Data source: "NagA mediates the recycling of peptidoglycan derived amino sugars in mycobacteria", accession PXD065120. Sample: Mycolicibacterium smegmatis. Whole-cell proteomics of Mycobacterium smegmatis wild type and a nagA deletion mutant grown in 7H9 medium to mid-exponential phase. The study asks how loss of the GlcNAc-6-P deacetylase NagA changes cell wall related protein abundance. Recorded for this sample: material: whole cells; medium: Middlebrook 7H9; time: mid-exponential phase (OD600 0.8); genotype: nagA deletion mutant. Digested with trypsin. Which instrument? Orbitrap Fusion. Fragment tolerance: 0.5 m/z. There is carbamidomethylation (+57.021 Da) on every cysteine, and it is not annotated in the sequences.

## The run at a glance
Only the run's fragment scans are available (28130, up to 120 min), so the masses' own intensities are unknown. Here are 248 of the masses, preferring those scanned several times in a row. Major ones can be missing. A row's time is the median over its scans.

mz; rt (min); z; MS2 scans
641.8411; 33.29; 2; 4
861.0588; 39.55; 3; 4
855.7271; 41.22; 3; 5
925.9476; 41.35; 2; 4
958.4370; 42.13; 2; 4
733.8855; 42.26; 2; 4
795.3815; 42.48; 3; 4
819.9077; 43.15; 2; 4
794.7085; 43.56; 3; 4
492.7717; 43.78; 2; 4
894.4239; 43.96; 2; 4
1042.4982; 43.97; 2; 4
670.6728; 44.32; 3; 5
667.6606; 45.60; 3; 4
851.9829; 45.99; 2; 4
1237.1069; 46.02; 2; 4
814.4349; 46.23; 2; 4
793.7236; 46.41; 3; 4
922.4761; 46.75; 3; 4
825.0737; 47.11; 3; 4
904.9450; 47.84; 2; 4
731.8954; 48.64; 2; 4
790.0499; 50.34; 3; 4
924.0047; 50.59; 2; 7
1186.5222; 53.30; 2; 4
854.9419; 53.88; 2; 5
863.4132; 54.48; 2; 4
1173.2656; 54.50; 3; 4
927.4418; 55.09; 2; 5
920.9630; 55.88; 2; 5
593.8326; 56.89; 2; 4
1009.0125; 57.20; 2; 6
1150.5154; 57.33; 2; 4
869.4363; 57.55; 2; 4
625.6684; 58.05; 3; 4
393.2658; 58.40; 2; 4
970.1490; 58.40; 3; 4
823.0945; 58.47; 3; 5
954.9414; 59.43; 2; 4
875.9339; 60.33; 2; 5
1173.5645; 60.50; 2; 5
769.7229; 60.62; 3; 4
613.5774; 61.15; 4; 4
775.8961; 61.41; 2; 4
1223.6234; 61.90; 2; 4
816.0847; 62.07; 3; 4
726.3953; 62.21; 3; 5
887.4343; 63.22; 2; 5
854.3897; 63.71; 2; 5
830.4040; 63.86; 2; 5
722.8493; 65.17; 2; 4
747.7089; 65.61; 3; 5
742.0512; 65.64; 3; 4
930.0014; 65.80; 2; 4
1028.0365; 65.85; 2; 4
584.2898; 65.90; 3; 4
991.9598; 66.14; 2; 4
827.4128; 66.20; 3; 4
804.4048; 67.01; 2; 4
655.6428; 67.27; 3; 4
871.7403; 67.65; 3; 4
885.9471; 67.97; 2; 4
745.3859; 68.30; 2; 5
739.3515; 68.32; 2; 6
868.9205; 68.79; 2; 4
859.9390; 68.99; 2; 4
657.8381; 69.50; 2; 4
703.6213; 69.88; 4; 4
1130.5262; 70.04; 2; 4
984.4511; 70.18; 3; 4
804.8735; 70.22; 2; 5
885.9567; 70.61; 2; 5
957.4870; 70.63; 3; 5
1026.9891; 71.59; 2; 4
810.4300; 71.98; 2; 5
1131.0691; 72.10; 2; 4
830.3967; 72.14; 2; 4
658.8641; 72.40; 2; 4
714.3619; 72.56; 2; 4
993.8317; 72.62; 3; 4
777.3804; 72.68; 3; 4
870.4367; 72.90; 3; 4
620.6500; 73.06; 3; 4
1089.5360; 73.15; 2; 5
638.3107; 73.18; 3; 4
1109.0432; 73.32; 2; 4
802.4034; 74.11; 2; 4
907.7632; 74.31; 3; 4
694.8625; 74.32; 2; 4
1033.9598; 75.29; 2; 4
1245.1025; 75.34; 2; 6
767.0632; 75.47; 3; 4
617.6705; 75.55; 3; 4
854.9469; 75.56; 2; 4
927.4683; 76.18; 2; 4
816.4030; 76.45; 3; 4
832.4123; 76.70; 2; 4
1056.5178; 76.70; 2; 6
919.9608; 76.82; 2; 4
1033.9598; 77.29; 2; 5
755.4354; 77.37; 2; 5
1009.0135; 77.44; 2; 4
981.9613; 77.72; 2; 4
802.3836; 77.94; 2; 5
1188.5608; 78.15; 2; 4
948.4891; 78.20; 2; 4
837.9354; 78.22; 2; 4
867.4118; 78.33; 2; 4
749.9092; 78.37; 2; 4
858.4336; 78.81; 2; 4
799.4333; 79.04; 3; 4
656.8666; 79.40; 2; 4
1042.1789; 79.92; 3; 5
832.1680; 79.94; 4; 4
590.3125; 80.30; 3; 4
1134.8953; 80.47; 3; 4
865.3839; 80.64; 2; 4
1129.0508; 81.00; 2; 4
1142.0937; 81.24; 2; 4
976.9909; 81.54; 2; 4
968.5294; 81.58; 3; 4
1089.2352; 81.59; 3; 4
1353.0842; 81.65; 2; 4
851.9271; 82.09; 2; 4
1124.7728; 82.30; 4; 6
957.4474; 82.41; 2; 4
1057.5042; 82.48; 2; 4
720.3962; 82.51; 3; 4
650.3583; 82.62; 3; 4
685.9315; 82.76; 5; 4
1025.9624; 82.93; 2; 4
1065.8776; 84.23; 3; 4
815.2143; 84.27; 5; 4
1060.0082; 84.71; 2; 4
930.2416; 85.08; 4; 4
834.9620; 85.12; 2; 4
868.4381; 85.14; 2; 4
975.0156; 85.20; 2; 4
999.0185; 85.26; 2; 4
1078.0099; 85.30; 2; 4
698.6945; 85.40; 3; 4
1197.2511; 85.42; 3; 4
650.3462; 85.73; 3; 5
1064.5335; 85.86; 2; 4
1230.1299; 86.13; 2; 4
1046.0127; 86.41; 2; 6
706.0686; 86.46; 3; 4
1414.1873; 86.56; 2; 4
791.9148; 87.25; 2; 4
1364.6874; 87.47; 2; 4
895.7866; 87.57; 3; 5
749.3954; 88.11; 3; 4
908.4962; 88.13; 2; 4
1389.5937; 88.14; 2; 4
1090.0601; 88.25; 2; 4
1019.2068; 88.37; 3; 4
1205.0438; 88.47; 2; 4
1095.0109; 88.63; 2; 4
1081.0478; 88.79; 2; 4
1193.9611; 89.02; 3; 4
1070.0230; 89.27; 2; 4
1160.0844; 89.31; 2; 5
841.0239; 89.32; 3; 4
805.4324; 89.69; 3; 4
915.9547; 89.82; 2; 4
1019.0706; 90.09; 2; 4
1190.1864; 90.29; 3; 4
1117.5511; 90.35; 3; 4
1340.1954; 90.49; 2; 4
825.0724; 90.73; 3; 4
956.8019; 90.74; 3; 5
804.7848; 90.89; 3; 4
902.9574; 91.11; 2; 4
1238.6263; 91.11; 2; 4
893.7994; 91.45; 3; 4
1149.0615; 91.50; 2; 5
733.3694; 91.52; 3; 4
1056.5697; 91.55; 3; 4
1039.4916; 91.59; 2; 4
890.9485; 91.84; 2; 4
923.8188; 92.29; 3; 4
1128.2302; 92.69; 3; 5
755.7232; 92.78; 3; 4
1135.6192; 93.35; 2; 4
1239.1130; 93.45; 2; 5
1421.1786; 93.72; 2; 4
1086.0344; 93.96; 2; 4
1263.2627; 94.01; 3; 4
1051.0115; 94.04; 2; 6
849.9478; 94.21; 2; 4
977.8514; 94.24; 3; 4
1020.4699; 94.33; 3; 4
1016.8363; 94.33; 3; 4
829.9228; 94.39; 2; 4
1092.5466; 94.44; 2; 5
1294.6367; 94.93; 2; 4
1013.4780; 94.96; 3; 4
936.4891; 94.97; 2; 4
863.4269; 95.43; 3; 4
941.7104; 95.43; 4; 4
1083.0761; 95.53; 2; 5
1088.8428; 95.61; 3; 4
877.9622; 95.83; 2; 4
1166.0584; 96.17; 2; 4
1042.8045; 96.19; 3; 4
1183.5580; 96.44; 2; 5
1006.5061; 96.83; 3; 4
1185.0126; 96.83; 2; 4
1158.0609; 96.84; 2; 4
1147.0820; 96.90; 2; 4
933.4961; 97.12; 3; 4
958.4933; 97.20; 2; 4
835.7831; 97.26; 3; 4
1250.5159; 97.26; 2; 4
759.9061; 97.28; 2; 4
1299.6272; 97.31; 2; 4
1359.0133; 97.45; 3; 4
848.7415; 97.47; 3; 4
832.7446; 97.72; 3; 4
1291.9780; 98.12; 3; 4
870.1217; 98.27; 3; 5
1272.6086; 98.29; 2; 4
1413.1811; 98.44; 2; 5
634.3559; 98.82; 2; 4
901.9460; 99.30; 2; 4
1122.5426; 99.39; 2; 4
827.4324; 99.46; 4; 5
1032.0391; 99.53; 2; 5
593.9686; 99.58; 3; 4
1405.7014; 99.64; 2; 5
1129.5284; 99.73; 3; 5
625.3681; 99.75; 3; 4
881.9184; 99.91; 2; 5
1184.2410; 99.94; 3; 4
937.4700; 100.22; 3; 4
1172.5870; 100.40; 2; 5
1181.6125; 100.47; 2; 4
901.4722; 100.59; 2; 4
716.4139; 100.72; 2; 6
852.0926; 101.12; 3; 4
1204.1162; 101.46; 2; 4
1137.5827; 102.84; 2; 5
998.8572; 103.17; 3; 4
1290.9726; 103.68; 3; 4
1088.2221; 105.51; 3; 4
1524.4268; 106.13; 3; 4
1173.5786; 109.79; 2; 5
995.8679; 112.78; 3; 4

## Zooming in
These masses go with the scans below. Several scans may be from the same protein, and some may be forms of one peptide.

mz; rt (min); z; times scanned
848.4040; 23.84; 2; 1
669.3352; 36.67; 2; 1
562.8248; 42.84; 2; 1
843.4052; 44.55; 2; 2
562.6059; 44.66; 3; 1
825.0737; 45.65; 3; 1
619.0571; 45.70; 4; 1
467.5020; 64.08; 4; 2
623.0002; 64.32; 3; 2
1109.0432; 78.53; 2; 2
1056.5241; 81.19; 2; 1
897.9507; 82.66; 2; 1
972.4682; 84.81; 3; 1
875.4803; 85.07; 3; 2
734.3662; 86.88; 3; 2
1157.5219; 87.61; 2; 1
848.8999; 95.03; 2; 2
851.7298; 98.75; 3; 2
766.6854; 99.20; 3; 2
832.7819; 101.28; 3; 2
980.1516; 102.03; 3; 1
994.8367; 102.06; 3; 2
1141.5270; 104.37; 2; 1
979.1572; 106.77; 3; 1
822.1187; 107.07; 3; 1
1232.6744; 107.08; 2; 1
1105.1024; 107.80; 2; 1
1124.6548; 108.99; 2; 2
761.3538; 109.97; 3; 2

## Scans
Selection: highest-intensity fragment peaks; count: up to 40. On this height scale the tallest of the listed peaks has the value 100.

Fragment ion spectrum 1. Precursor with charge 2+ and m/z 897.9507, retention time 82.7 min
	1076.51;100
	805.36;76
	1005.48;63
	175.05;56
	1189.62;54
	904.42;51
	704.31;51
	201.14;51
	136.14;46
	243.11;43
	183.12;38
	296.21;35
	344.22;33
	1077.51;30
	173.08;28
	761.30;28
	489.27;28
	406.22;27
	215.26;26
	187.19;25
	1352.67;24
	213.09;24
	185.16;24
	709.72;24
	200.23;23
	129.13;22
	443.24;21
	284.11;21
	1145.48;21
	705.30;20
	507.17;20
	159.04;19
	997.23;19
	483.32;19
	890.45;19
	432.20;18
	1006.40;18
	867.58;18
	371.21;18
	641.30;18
Proposed sequence: VTLEYIATVTPGEMDR, probability 99%
Fragment assignments: 136.14 imm(Y), 173.08 a2, 175.05 y1, 183.12 b2-18, 201.14 b2, 296.21 b3-18, 443.24 b4, 704.31 y6, 705.30 y6 13C, 805.36 y7, 904.42 y8, 1005.48 y9, 1006.40 y9 13C, 1076.51 y10, 1077.51 y10 13C, 1189.62 y11, 1352.67 y12

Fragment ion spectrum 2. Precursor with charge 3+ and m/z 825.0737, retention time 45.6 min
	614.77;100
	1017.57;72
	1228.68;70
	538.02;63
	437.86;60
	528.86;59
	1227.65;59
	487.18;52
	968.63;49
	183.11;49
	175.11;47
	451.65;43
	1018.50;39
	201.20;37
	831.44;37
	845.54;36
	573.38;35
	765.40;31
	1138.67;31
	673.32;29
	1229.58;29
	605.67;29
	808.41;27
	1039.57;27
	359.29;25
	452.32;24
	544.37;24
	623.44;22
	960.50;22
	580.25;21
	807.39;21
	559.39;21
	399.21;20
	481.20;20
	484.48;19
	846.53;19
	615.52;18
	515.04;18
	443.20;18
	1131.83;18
Proposed sequence: DIDHVNAHATATPIGDTAEANALR, probability 99%
Fragment assignments: 175.11 y1, 201.20 a2, 359.29 y3, 451.65 b8^2, 481.20 b4, 487.18 b9^2, 538.02 b10^2, 544.37 y5, 573.38 b11^2, 580.25 b5, 614.77 y12^2 or b12-18^2, 673.32 y6, 765.40 b7, 845.54 y8, 846.53 y8 13C, 960.50 y9, 1017.57 y10, 1018.50 y10 13C, 1227.65 y12

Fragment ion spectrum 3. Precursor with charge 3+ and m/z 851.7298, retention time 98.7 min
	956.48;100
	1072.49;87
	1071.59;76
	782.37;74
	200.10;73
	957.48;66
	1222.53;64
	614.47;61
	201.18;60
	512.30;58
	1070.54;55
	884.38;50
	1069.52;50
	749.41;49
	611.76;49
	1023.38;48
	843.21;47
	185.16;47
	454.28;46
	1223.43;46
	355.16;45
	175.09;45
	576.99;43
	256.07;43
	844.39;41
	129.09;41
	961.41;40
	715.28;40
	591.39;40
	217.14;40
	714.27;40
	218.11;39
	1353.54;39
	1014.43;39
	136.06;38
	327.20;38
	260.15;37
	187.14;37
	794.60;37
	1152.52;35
Proposed sequence: DRDGFVFGEAGAMMIIETEEHAK, probability 90%
Fragment assignments: 129.09 y1-18, 200.10 y2-18, 218.11 y2, 355.16 y3, 512.30 b9^2, 611.76 b12^2, 714.27 y6, 843.21 y7, 956.48 y8, 957.48 y8 13C, 1023.38 b9, 1069.52 y9, 1222.53 b12, 1223.43 b12 13C, 1353.54 b13

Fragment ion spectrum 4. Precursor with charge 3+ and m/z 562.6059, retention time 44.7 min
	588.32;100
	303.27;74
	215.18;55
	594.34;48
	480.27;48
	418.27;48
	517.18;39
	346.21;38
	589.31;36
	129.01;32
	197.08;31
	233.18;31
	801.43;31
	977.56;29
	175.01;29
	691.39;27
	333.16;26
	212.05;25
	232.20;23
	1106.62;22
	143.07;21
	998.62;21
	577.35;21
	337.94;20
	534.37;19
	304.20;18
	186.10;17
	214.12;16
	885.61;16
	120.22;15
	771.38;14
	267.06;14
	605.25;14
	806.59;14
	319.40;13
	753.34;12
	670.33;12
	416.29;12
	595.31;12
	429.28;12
Proposed sequence: EIAEHPFGNPNFTGR, probability 99%
Fragment assignments: 120.22 imm(F), 175.01 y1, 214.12 y2-18, 215.18 a2, 232.20 y2, 333.16 y3, 346.21 y6^2, 480.27 y4, 577.35 y5-17, 594.34 y5, 595.31 y5 13C, 691.39 y6, 1106.62 y10

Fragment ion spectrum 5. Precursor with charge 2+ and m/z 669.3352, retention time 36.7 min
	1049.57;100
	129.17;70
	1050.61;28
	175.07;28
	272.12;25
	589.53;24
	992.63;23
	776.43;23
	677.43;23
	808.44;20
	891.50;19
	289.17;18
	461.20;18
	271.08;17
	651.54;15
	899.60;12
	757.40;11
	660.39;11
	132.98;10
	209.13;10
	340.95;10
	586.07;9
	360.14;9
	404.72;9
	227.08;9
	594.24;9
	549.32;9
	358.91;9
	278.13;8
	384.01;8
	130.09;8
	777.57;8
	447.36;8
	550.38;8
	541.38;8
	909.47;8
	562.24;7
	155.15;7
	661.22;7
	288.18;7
Proposed sequence: M(+15.99)ERLDVAFANR, probability 80%
Fragment assignments: 175.07 y1, 271.08 y2-18, 272.12 y2-17, 289.17 y2, 360.14 y3, 677.43 y6, 1049.57 b9, 1050.61 b9 13C

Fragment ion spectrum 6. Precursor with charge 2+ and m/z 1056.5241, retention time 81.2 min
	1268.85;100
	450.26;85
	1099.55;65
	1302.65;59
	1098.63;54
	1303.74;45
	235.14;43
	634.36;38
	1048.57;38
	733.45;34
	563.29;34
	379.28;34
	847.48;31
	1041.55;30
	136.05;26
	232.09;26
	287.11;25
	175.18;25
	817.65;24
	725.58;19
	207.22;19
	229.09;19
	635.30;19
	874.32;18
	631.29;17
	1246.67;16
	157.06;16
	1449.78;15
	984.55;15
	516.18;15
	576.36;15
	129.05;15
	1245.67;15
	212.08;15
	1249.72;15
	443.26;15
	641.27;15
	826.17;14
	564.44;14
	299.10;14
Proposed sequence: YAINNSFGFGGHNVALAFGR, probability 99%
Fragment assignments: 157.06 y1-18, 175.18 y1, 207.22 a2, 232.09 y2, 235.14 b2, 379.28 y3, 450.26 y4, 563.29 y5, 564.44 y5 13C, 576.36 b5, 634.36 y6, 725.58 y14^2, 733.45 y7, 826.17 y16^2, 847.48 y8, 984.55 y9, 1041.55 y10, 1098.63 y11, 1245.67 y12, 1302.65 y13, 1303.74 y13 13C, 1449.78 y14

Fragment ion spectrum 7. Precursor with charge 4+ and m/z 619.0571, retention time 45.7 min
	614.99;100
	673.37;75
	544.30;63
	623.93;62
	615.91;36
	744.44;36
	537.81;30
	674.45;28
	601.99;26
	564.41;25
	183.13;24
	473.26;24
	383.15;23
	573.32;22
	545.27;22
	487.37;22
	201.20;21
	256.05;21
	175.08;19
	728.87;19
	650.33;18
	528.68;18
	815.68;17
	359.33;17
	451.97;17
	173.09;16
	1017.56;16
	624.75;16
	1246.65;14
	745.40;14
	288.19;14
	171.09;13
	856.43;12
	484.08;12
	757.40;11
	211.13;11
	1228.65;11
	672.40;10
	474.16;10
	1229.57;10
The same neutral mass as scan 2, at another charge and at about the same time. Shared peaks include that scan's b9^2, b10^2, b11^2, y1, y3, y5, y6 and y10.
Proposed sequence: DIDHVNAHATATPIGDTAEANALR, probability 99%
Fragment assignments: 175.08 y1, 201.20 a2, 211.13 b2-18, 288.19 y2, 359.33 y3, 383.15 b7^2, 451.97 b8^2, 473.26 y4, 474.16 y4 13C, 487.37 b9^2, 537.81 b10^2, 544.30 y5, 545.27 y5 13C, 573.32 b11^2, 623.93 b12^2, 672.40 b13^2, 673.37 y6, 674.45 y6 13C, 728.87 b14^2, 744.44 y7, 745.40 y7 13C, 757.40 b15^2, 856.43 b17-18^2, 1017.56 y10, 1246.65 b12

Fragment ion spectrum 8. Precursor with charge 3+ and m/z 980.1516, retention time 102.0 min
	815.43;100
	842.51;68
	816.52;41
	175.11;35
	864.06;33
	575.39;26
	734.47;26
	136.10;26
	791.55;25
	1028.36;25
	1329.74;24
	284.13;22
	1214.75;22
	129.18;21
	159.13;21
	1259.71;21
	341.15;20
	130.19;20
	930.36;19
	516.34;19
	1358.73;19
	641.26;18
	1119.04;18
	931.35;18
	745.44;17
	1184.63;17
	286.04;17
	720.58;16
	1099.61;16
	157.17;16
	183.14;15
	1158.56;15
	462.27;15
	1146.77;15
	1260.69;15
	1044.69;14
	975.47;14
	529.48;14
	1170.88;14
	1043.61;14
Proposed sequence: AKGHDTFCPLGPWIVTDLDPSDVELR, probability 90%
Fragment assignments: 129.18 b3^2, 157.17 y1-18, 159.13 imm(W), 175.11 y1, 183.14 b2-17, 516.34 y4, 641.26 b12^2, 734.47 b13^2, 815.43 y7, 816.52 y7 13C, 930.36 y8, 1043.61 y9, 1158.56 y10, 1184.63 b11, 1259.71 y11, 1260.69 y11 13C, 1358.73 y12

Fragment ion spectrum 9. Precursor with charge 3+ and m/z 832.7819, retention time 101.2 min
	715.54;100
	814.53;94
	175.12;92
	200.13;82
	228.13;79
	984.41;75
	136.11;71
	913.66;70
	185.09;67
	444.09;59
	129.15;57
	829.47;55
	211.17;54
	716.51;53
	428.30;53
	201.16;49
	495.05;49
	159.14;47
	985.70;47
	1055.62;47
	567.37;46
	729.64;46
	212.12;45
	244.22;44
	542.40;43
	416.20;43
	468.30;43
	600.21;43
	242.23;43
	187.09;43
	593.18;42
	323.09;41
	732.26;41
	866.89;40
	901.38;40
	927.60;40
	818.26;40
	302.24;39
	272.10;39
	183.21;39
Proposed sequence: VSPLAVQM(+15.99)IM(+15.99)PNGAAAVVGLELGAR, probability 90%
Fragment assignments: 159.14 a2, 175.12 y1, 187.09 b2, 228.13 y2-18, 416.20 y4, 468.30 b5, 567.37 b6, 715.54 y7, 716.51 y7 13C, 814.53 y8, 901.38 y18^2, 913.66 y9, 1055.62 y11

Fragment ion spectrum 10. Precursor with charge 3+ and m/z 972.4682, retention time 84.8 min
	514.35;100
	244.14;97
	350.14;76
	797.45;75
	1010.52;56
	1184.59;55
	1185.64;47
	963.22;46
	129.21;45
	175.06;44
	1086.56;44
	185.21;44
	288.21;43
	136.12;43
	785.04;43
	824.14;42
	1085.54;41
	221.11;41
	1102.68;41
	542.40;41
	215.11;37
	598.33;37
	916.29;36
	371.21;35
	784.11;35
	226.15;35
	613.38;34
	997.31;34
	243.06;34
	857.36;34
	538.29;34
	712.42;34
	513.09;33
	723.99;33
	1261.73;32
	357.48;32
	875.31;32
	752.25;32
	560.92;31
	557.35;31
Proposed sequence: YGEYKYAINNSFGFGGHNVALAFGRY, probability 90%
Fragment assignments: 136.12 imm(Y), 221.11 b2, 350.14 b3, 513.09 b4, 538.29 y15^3, 542.40 y4, 613.38 y5, 797.45 y7, 857.36 b7-18, 875.31 b7, 1010.52 y9, 1085.54 b9-17, 1102.68 b9, 1261.73 y12

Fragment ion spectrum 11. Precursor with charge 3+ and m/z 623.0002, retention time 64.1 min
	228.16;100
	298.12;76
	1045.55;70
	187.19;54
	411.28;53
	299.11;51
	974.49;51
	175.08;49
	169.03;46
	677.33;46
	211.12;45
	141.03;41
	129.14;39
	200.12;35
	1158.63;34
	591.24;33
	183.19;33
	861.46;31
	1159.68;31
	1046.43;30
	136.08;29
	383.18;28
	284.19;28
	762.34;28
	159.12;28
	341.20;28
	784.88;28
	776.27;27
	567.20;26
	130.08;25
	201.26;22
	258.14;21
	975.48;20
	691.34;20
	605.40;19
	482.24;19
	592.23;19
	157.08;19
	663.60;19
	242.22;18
Proposed sequence: VQAPAELLAGYYHAVHK, probability 99%
Fragment assignments: 129.14 y1-18, 136.08 imm(Y), 200.12 a2, 211.12 b2-17, 228.16 b2, 284.19 y2, 383.18 y3, 591.24 y5, 691.34 b7-18, 784.88 y14^2, 974.49 y8, 975.48 y8 13C, 1045.55 y9, 1046.43 y9 13C, 1158.63 y10, 1159.68 y10 13C

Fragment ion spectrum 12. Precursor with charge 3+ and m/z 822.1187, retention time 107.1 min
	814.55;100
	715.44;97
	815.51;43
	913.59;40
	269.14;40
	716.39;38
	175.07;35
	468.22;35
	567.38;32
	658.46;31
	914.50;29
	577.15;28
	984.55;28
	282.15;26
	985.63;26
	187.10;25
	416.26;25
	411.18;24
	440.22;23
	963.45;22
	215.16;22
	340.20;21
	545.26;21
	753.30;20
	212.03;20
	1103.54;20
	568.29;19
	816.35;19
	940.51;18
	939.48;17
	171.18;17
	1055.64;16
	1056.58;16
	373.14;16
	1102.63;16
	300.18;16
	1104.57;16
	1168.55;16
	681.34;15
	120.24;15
Relative to scan 9, the neutral mass is about 31.99 Da lighter. The peaks in common include that scan's b5, b6, y1, y4, y7, y8, y9 and y11.
Proposed sequence: VSPLAVQMIMPNGAAAVVGLELGAR, probability 98%
Fragment assignments: 175.07 y1, 187.10 b2, 416.26 y4, 468.22 b5, 545.26 y5, 567.38 b6, 658.46 y6, 715.44 y7, 716.39 y7 13C, 814.55 y8, 815.51 y8 13C, 913.59 y9, 914.50 y9 13C, 939.48 b9, 940.51 y19-18^2, 984.55 y10, 1055.64 y11

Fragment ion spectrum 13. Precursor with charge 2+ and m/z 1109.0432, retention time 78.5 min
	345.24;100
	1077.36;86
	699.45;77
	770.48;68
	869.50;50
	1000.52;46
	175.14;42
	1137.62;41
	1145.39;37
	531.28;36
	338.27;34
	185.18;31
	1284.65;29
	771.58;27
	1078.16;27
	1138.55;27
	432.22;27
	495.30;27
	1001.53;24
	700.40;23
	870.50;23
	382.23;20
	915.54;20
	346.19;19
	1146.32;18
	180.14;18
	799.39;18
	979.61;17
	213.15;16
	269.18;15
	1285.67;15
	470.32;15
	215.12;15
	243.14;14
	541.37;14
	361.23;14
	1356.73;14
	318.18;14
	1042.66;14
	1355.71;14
Proposed sequence: LM(+15.99)GAGITSDAFHMVAPAADGLR, probability 99%
Fragment assignments: 175.14 y1, 243.14 b2-18, 318.18 b3, 345.24 y3, 361.23 a4, 531.28 y5, 541.37 b6-18, 699.45 y7, 700.40 y7 13C, 770.48 y8, 771.58 y8 13C, 869.50 y9, 870.50 y9 13C, 1000.52 y10, 1001.53 y10 13C, 1137.62 y11, 1138.55 y11 13C, 1284.65 y12, 1285.67 y12 13C, 1355.71 y13, 1356.73 y13 13C

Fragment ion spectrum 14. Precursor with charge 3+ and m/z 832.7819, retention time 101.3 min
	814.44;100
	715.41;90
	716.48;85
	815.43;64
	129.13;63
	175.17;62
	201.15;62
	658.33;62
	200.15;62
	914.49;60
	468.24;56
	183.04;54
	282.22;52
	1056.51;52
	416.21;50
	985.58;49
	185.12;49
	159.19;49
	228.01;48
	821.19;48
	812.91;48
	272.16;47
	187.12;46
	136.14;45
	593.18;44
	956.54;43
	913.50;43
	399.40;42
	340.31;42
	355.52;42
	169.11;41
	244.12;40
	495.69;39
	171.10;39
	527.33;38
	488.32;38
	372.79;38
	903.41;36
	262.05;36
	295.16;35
The same precursor as scan 9 and at about the same time. Recurring here: that scan's b2, b5, y1, y4, y7, y8 and y9.
Proposed sequence: VSPLAVQM(+15.99)IM(+15.99)PNGAAAVVGLELGAR, probability 90%
Fragment assignments: 169.11 b2-18, 175.17 y1, 187.12 b2, 416.21 y4, 468.24 b5, 658.33 y6, 715.41 y7, 814.44 y8, 815.43 y8 13C, 913.50 y9

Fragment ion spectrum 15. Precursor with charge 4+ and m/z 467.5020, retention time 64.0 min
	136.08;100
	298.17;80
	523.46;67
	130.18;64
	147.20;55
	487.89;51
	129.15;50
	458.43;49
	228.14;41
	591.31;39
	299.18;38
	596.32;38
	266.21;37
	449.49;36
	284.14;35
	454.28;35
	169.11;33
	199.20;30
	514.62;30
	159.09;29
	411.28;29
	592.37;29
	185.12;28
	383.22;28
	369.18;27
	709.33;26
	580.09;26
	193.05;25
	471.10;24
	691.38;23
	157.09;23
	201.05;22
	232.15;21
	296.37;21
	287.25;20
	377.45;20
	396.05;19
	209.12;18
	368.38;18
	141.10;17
The same neutral mass as scan 11, in a different charge state and at about the same time. The peaks in common include scan 11's b2, y2, y3 and y5.
Proposed sequence: VQAPAELLAGYYHAVHK, probability 99%
Fragment assignments: 129.15 y1-18, 136.08 imm(Y), 147.20 y1, 228.14 b2, 266.21 y2-18, 284.14 y2, 296.37 y5^2, 383.22 y3, 454.28 y4, 487.89 y8^2, 523.46 y9^2, 580.09 y10^2, 591.31 y5, 596.32 b6, 691.38 b7-18, 709.33 b7

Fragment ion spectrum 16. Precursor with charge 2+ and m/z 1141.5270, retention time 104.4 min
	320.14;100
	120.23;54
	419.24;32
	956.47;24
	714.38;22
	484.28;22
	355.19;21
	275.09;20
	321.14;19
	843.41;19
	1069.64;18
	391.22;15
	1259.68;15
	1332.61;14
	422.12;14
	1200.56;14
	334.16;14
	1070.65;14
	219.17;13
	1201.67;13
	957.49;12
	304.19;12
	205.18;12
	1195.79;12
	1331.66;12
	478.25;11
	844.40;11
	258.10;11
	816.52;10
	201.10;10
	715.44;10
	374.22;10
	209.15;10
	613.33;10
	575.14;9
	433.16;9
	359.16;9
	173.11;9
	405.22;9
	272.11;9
Against scan 3, this peptide measures about 271.13 Da lighter. Recurring here: scan 3's y3, y6, y7, y8 and y9.
Proposed sequence: DGFVFGEAGAMMIIETEEHAK, probability 99%
Fragment assignments: 120.23 imm(F), 173.11 b2, 201.10 y2-17, 320.14 b3, 355.19 y3, 391.22 a4, 419.24 b4, 484.28 y4, 613.33 y5, 714.38 y6, 715.44 y6 13C, 843.41 y7, 844.40 y7 13C, 956.47 y8, 957.49 y8 13C, 1069.64 y9, 1070.65 y9 13C, 1200.56 y10, 1201.67 y10 13C, 1331.66 y11

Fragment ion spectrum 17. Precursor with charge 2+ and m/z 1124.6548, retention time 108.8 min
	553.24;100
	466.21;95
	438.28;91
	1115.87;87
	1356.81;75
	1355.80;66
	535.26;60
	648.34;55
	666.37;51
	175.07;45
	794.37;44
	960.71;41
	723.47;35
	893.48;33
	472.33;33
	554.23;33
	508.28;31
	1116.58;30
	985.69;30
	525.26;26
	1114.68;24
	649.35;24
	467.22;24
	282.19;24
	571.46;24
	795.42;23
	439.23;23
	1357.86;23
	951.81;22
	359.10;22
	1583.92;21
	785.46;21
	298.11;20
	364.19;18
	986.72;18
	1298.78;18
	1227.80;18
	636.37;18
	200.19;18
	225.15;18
Proposed sequence: SALGHSIGAVGALESILTVLALR, probability 99%
Fragment assignments: 175.07 y1, 359.10 y3, 438.28 a5, 466.21 b5, 467.22 b5 13C, 472.33 y4, 525.26 a6, 535.26 b6-18, 553.24 b6, 554.23 b6 13C, 571.46 y5, 648.34 b7-18, 649.35 b7-18 13C, 666.37 b7, 723.47 b8, 785.46 y7, 794.37 b9, 795.42 b9 13C, 893.48 b10, 951.81 y19-18^2, 960.71 y19^2, 985.69 y9, 986.72 y9 13C, 1114.68 y10, 1115.87 prec-18^2, 1116.58 b13-18, 1227.80 y11, 1298.78 y12, 1355.80 y13

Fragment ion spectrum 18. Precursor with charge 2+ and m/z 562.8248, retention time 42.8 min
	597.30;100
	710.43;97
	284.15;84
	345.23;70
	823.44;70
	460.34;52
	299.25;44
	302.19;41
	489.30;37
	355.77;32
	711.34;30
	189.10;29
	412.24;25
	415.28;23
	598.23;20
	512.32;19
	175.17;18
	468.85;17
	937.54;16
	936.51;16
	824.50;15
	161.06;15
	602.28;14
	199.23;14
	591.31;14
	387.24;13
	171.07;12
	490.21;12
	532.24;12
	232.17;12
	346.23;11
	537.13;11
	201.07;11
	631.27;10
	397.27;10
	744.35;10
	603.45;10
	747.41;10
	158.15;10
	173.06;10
Proposed sequence: TSLLLHDIGR, probability 99%
Fragment assignments: 158.15 y1-17, 161.06 a2, 171.07 b2-18, 175.17 y1, 189.10 b2, 232.17 y2, 284.15 b3-18, 299.25 y5^2, 302.19 b3, 345.23 y3, 355.77 y6^2, 387.24 a4, 397.27 b4-18, 412.24 y7^2, 415.28 b4, 460.34 y4, 468.85 y8^2, 512.32 y9^2, 597.30 y5, 598.23 y5 13C, 710.43 y6, 711.34 y6 13C, 823.44 y7, 824.50 y7 13C, 936.51 y8

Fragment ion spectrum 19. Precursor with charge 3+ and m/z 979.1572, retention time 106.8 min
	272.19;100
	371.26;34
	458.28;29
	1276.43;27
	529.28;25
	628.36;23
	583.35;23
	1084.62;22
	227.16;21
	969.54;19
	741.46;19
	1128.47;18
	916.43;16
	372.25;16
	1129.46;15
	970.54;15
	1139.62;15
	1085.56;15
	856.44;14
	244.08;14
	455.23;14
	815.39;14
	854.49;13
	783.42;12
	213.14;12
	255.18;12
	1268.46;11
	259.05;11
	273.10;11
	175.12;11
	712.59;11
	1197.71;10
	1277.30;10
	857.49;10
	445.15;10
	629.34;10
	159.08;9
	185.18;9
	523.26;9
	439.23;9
Proposed sequence: DGVIPPTLNYETPDPEIDLDIVAGEPR, probability 99%
Fragment assignments: 175.12 y1, 244.08 a3, 255.18 y2-17, 272.19 y2 or b3, 371.26 y7^2, 458.28 y4, 529.28 y5, 628.36 y6, 629.34 y6 13C, 712.59 y13^2, 741.46 y7, 856.44 y8, 969.54 y9, 970.54 y9 13C, 1084.62 y10, 1085.56 y10 13C, 1128.47 y20^2, 1197.71 y11, 1268.46 b24^2, 1276.43 y23^2

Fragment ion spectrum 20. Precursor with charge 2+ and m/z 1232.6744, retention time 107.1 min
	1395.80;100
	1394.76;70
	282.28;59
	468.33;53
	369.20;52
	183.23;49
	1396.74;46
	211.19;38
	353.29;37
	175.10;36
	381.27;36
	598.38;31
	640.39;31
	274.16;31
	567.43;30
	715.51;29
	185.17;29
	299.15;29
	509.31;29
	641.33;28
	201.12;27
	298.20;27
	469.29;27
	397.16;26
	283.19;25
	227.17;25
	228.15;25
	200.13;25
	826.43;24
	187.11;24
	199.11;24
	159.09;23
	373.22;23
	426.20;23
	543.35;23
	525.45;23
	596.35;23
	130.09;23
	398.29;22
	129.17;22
Same neutral mass as scan 12, in a different charge state and at about the same time. Shared peaks include scan 12's b2, b5, b6, y1 and y7.
Proposed sequence: VSPLAVQMIMPNGAAAVVGLELGAR, probability 90%
Fragment assignments: 159.09 a2, 175.10 y1, 187.11 b2, 369.20 a4, 397.16 b4, 468.33 b5, 567.43 b6, 640.39 y6-18 or y14-18^2, 715.51 y7, 826.43 b8, 1394.76 y15

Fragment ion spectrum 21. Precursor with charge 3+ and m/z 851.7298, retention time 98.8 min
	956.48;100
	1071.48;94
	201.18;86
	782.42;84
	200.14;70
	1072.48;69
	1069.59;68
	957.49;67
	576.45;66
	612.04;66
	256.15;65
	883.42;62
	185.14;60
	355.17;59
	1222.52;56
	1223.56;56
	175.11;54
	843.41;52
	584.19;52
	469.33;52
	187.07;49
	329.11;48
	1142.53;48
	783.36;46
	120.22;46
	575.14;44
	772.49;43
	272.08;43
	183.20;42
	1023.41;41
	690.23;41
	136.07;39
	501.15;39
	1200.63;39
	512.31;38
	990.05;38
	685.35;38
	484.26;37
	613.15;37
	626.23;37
The same precursor as scan 3 and at about the same time. Recurring here: scan 3's b9, b9^2, b12, b12^2, y3, y7, y8 and y9.
Proposed sequence: DRDGFVFGEAGAMMIIETEEHAK, probability 99%
Fragment assignments: 120.22 imm(F), 200.14 y2-18, 272.08 b2, 355.17 y3, 484.26 y4, 512.31 b9^2, 576.45 b11^2, 612.04 b12^2, 690.23 b6, 843.41 y7, 956.48 y8, 957.49 y8 13C, 1023.41 b9, 1069.59 y9, 1200.63 y10, 1222.52 b12

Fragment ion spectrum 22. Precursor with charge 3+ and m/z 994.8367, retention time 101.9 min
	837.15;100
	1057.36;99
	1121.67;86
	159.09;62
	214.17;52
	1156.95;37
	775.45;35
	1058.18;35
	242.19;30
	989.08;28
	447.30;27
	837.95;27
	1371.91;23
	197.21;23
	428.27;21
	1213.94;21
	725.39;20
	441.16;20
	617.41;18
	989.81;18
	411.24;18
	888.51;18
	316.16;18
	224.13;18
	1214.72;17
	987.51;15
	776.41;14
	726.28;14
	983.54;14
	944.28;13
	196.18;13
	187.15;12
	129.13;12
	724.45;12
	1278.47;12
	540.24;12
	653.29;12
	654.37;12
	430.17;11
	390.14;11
Proposed sequence: QLWENAGAPEVDPDRFAVVIGTGLGGGEK, probability 99%
Fragment assignments: 129.13 y1-18, 159.09 imm(W), 214.17 a2, 224.13 b2-18 or y5^2, 242.19 b2, 316.16 y3-17, 390.14 y4, 411.24 b3-17, 428.27 b3, 430.17 y5-17, 447.30 y5, 540.24 b4-17, 617.41 y7, 653.29 b5-18 or y14^2, 724.45 b6-18, 725.39 b6-17, 775.45 y9, 776.41 y9 13C, 837.15 y17^2, 888.51 y10, 944.28 y19^2, 987.51 y11, 989.08 prec-18^3, 1057.36 y21^2, 1156.95 y24^2, 1213.94 y25^2, 1278.47 y26^2

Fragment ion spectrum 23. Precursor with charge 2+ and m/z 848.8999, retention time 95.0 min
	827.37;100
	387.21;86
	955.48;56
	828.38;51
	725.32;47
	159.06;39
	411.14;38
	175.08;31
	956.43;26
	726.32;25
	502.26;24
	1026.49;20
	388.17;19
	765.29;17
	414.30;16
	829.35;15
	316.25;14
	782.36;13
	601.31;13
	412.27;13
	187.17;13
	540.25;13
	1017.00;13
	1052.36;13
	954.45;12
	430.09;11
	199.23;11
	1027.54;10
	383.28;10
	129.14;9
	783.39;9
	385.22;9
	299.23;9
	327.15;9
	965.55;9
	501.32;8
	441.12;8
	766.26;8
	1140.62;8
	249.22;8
Proposed sequence: QLWENAGAPEVDPDR, probability 99%
Fragment assignments: 159.06 imm(W), 175.08 y1, 387.21 y3, 388.17 y3 13C, 411.14 b3-17, 412.27 b3-17 13C, 414.30 y7^2, 502.26 y4, 540.25 b4-17, 601.31 y5, 725.32 b6-17, 726.32 b6-17 13C, 782.36 b7-17, 783.39 b7-17 13C, 827.37 y7, 828.38 y7 13C, 955.48 y9, 956.43 y9 13C, 1026.49 y10, 1027.54 y10 13C, 1140.62 y11

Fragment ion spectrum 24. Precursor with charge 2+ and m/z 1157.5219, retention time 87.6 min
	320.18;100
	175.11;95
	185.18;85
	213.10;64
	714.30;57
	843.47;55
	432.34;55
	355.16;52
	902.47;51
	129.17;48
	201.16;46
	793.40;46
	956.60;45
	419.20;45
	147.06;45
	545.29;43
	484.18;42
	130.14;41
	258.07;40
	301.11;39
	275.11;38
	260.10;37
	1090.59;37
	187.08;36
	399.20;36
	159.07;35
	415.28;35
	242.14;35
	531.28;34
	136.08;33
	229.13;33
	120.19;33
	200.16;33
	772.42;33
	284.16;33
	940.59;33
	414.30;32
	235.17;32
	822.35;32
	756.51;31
Compared with scan 16, this peptide measures about 31.99 Da heavier. Shared peaks include scan 16's b3, b4, y3, y4, y6, y7 and y8.
Proposed sequence: DGFVFGEAGAM(+15.99)M(+15.99)IIETEEHAK, probability 90%
Fragment assignments: 120.19 imm(F), 147.06 y1, 200.16 y2-18, 320.18 b3, 355.16 y3, 419.20 b4, 484.18 y4, 714.30 y6, 843.47 y7, 956.60 y8

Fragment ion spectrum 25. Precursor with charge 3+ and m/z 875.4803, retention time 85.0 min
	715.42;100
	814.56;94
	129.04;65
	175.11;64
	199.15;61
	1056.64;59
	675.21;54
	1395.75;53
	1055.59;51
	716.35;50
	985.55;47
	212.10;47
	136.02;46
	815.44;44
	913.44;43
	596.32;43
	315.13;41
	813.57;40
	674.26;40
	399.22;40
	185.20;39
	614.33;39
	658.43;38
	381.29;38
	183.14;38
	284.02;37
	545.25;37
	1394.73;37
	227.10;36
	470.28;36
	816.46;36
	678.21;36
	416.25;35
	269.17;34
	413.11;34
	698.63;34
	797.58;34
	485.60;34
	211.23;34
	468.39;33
Relative to scan 9, the neutral mass is about 128.10 Da heavier. Recurring here: that scan's y1, y4, y7, y8, y9 and y11. Moved by the same mass: scan 9's b2 to 315.13 (b3 here), b5 to 596.32 (b6 here).
Proposed sequence: KVSPLAVQM(+15.99)IM(+15.99)PNGAAAVVGLELGAR, probability 90%
Fragment assignments: 175.11 y1, 315.13 b3, 416.25 y4, 545.25 y5, 596.32 b6, 658.43 y6, 715.42 y7, 716.35 y7 13C, 814.56 y8, 815.44 y8 13C, 913.44 y9, 1055.59 y11, 1394.73 y15

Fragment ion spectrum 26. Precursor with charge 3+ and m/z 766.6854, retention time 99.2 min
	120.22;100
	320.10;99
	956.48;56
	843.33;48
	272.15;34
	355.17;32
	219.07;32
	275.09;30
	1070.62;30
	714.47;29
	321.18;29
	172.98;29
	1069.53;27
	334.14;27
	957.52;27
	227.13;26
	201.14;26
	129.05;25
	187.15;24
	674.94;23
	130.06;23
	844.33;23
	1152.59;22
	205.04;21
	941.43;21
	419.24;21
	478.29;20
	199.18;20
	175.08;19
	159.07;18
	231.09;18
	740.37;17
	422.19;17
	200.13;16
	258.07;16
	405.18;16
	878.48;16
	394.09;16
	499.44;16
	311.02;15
Relative to scan 24, the neutral mass is about 15.99 Da lighter. Recurring here: that scan's b3, b4, y3, y7 and y8.
Proposed sequence: DGFVFGEAGAM(+15.99)MIIETEEHAK, probability 55% or DGFVFGEAGAMM(+15.99)IIETEEHAK, probability 35%
Fragment assignments (top candidate): 120.22 imm(F), 129.05 y1-18, 172.98 b2, 201.14 y2-17, 320.10 b3, 355.17 y3, 419.24 b4, 422.19 y7^2, 843.33 y7, 844.33 y7 13C, 956.48 y8, 957.52 y8 13C, 1069.53 y9

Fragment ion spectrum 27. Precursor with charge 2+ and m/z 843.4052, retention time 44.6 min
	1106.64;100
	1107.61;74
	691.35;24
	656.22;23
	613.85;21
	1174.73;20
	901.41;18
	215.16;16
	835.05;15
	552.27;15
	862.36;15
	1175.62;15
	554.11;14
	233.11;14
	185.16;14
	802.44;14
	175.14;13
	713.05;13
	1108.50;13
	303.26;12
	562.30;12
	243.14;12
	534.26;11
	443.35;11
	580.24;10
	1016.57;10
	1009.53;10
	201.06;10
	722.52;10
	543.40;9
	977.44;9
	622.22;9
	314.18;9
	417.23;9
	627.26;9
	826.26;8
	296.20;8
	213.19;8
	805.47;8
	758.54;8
The same neutral mass as scan 4, at another charge and at about the same time. The peaks in common include scan 4's y1, y6 and y10.
Proposed sequence: EIAEHPFGNPNFTGR, probability 99%
Fragment assignments: 175.14 y1, 215.16 a2 or y2-17, 243.14 b2, 296.20 b3-18, 314.18 b3, 443.35 b4, 552.27 a5, 562.30 b5-18, 580.24 b5, 622.22 y11^2, 691.35 y6, 722.52 y13^2, 805.47 y7, 862.36 y8, 977.44 b9-18, 1009.53 y9, 1106.64 y10, 1107.61 y10 13C

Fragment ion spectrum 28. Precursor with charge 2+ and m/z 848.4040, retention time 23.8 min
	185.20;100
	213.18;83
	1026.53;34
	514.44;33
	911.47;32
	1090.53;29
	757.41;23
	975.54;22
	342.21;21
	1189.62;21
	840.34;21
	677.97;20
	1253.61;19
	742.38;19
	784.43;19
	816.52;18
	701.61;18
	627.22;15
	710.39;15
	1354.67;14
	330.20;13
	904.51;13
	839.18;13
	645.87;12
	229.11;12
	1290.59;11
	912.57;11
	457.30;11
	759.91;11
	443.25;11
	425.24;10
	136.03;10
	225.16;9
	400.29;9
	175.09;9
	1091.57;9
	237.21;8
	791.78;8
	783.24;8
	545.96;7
Proposed sequence: IVETYDAM(+15.99)NEGGPRK, probability 99%
Fragment assignments: 136.03 imm(Y), 185.20 a2, 213.18 b2, 342.21 b3, 400.29 y3, 425.24 b4-18, 443.25 b4, 457.30 y4, 514.44 y5, 545.96 y10^2, 677.97 y12^2, 742.38 y13^2, 757.41 y7, 904.51 y8, 911.47 a8, 975.54 y9, 1090.53 y10, 1091.57 y10 13C, 1253.61 y11, 1354.67 y12

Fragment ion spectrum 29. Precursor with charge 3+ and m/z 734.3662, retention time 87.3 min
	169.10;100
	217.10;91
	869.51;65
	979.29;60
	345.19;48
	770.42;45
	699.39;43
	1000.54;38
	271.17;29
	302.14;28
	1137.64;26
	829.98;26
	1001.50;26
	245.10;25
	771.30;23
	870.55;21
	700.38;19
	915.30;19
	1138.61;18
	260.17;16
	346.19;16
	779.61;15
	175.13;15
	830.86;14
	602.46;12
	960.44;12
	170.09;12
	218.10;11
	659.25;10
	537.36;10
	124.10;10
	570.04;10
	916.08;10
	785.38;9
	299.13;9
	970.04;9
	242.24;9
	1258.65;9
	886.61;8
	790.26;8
Relative to scan 13, this peptide measures about 16.00 Da lighter. The peaks in common include that scan's y1, y3, y7, y8, y9, y10 and y11. Moved by the same mass: scan 13's b3 to 302.14.
Proposed sequence: LMGAGITSDAFHMVAPAADGLR, probability 99%
Fragment assignments: 175.13 y1, 217.10 a2, 245.10 b2, 271.17 y2-17, 302.14 b3, 345.19 y3, 602.46 y6, 699.39 y7, 700.38 y7 13C, 770.42 y8, 771.30 y8 13C, 779.61 y15^2, 829.98 y16^2, 869.51 y9, 870.55 y9 13C, 886.61 y17^2, 915.30 y18^2, 970.04 y20-18^2, 979.29 y20^2, 1000.54 y10, 1001.50 y10 13C, 1137.64 y11, 1138.61 y11 13C

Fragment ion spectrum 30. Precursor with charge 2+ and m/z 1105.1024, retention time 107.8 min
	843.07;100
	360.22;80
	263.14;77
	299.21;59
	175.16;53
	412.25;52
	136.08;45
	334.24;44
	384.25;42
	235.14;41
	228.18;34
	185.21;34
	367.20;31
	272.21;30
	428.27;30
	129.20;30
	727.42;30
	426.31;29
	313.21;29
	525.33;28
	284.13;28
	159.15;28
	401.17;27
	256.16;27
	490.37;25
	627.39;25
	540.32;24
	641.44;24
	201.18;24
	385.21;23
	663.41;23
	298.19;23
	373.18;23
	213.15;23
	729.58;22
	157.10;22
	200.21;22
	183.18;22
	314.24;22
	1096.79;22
Proposed sequence: GVAALLPEAIEAFAEGLERPR, probability 99%
Fragment assignments: 129.20 a2, 157.10 b2, 175.16 y1, 200.21 a3, 228.18 b3, 272.21 y2, 299.21 b4, 384.25 a5, 412.25 b5, 428.27 y3, 525.33 b6, 540.32 y4-17, 727.42 y6, 843.07 y15^2

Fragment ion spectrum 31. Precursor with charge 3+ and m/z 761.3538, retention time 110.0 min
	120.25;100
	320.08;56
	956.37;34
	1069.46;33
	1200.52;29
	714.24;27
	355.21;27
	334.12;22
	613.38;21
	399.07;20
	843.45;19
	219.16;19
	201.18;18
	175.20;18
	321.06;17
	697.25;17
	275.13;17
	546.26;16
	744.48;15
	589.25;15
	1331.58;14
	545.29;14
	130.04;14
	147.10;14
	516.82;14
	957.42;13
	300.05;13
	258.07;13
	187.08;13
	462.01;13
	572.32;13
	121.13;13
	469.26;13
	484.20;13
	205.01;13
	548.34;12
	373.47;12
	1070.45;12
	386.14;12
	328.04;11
The same neutral mass as scan 16, in a different charge state, but 6 min later. The peaks in common include that scan's y4, y5, y6, y7, y8, y9, y10 and y11.
Proposed sequence: DGFVFGEAGAMMIIETEEHAK, probability 99%
Fragment assignments: 120.25 imm(F), 130.04 y1-17, 147.10 y1, 201.18 y2-17 or b4-18^2, 320.08 b3, 355.21 y3, 484.20 y4, 613.38 y5, 697.25 y6-17, 714.24 y6, 843.45 y7, 956.37 y8, 957.42 y8 13C, 1069.46 y9, 1070.45 y9 13C, 1200.52 y10, 1331.58 y11

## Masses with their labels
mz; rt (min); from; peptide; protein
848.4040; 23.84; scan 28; IVETYDAM(+15.99)NEGGPRK; kasA
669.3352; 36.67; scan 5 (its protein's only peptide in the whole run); M(+15.99)ERLDVAFANR (uncertain); Uncharacterized protein (I7G074), if the peptide is right (rests on one peptide)
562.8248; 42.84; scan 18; TSLLLHDIGR; 5-carboxymethyl-2-hydroxymuconate delta-isomerase (A0QUY6)
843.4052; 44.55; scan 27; EIAEHPFGNPNFTGR; 5-carboxymethyl-2-hydroxymuconate delta-isomerase (A0QUY6)
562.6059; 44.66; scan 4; EIAEHPFGNPNFTGR; 5-carboxymethyl-2-hydroxymuconate delta-isomerase (A0QUY6)
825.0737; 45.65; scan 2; DIDHVNAHATATPIGDTAEANALR; kasA
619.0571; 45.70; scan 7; DIDHVNAHATATPIGDTAEANALR; kasA
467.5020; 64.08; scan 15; VQAPAELLAGYYHAVHK; Chorismate synthase (A0QQV2)
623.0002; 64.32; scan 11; VQAPAELLAGYYHAVHK; Chorismate synthase (A0QQV2)
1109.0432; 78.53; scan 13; LM(+15.99)GAGITSDAFHMVAPAADGLR; kasA
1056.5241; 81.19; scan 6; YAINNSFGFGGHNVALAFGR; kasA
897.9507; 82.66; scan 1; VTLEYIATVTPGEMDR; Chorismate synthase (A0QQV2)
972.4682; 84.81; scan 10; YGEYKYAINNSFGFGGHNVALAFGRY; kasA
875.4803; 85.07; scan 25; KVSPLAVQM(+15.99)IM(+15.99)PNGAAAVVGLELGAR; kasA
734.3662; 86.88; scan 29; LMGAGITSDAFHMVAPAADGLR; kasA
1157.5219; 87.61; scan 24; DGFVFGEAGAM(+15.99)M(+15.99)IIETEEHAK; kasA
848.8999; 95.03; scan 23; QLWENAGAPEVDPDR; kasA
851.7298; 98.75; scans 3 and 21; DRDGFVFGEAGAMMIIETEEHAK; kasA
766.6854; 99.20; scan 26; DGFVFGEAGAM(+15.99)MIIETEEHAK (site uncertain); kasA
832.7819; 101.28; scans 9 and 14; VSPLAVQM(+15.99)IM(+15.99)PNGAAAVVGLELGAR; kasA
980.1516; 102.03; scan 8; AKGHDTFCPLGPWIVTDLDPSDVELR; 5-carboxymethyl-2-hydroxymuconate delta-isomerase (A0QUY6)
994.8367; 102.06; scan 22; QLWENAGAPEVDPDRFAVVIGTGLGGGEK; kasA
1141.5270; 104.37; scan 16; DGFVFGEAGAMMIIETEEHAK; kasA
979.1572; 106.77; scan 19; DGVIPPTLNYETPDPEIDLDIVAGEPR; kasA
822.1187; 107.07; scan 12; VSPLAVQMIMPNGAAAVVGLELGAR; kasA
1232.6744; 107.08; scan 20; VSPLAVQMIMPNGAAAVVGLELGAR; kasA
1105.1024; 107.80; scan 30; GVAALLPEAIEAFAEGLERPR; Hydrolase (I7FA22)
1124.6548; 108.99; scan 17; SALGHSIGAVGALESILTVLALR; kasA
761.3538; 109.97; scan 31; DGFVFGEAGAMMIIETEEHAK; kasA

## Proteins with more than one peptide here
- Scans 1, 11 and 15: 2 peptides of Chorismate synthase (MSMEG_0887, A0QQV2). These scans cover residues 114-146 of its 185 residues.
- Scans 2, 3, 6, 7, 9, 10, 12, 13, 14, 16, 17, 19, 20, 21, 22, 23, 24, 25, 26, 28, 29 and 31: 13 peptides of 3-oxoacyl-(Acyl-carrier-protein) synthase 1 KasA (kasA, I7FPP0). These scans cover residues 93-161, 233-255, 265-286, 304-327 and 341-416 of its 416 residues.
- Scans 4, 8, 18 and 27: 3 peptides of 5-carboxymethyl-2-hydroxymuconate delta-isomerase (MSMEG_2382, A0QUY6). These scans cover residues 28-42, 158-183 and 196-205 of its 259 residues.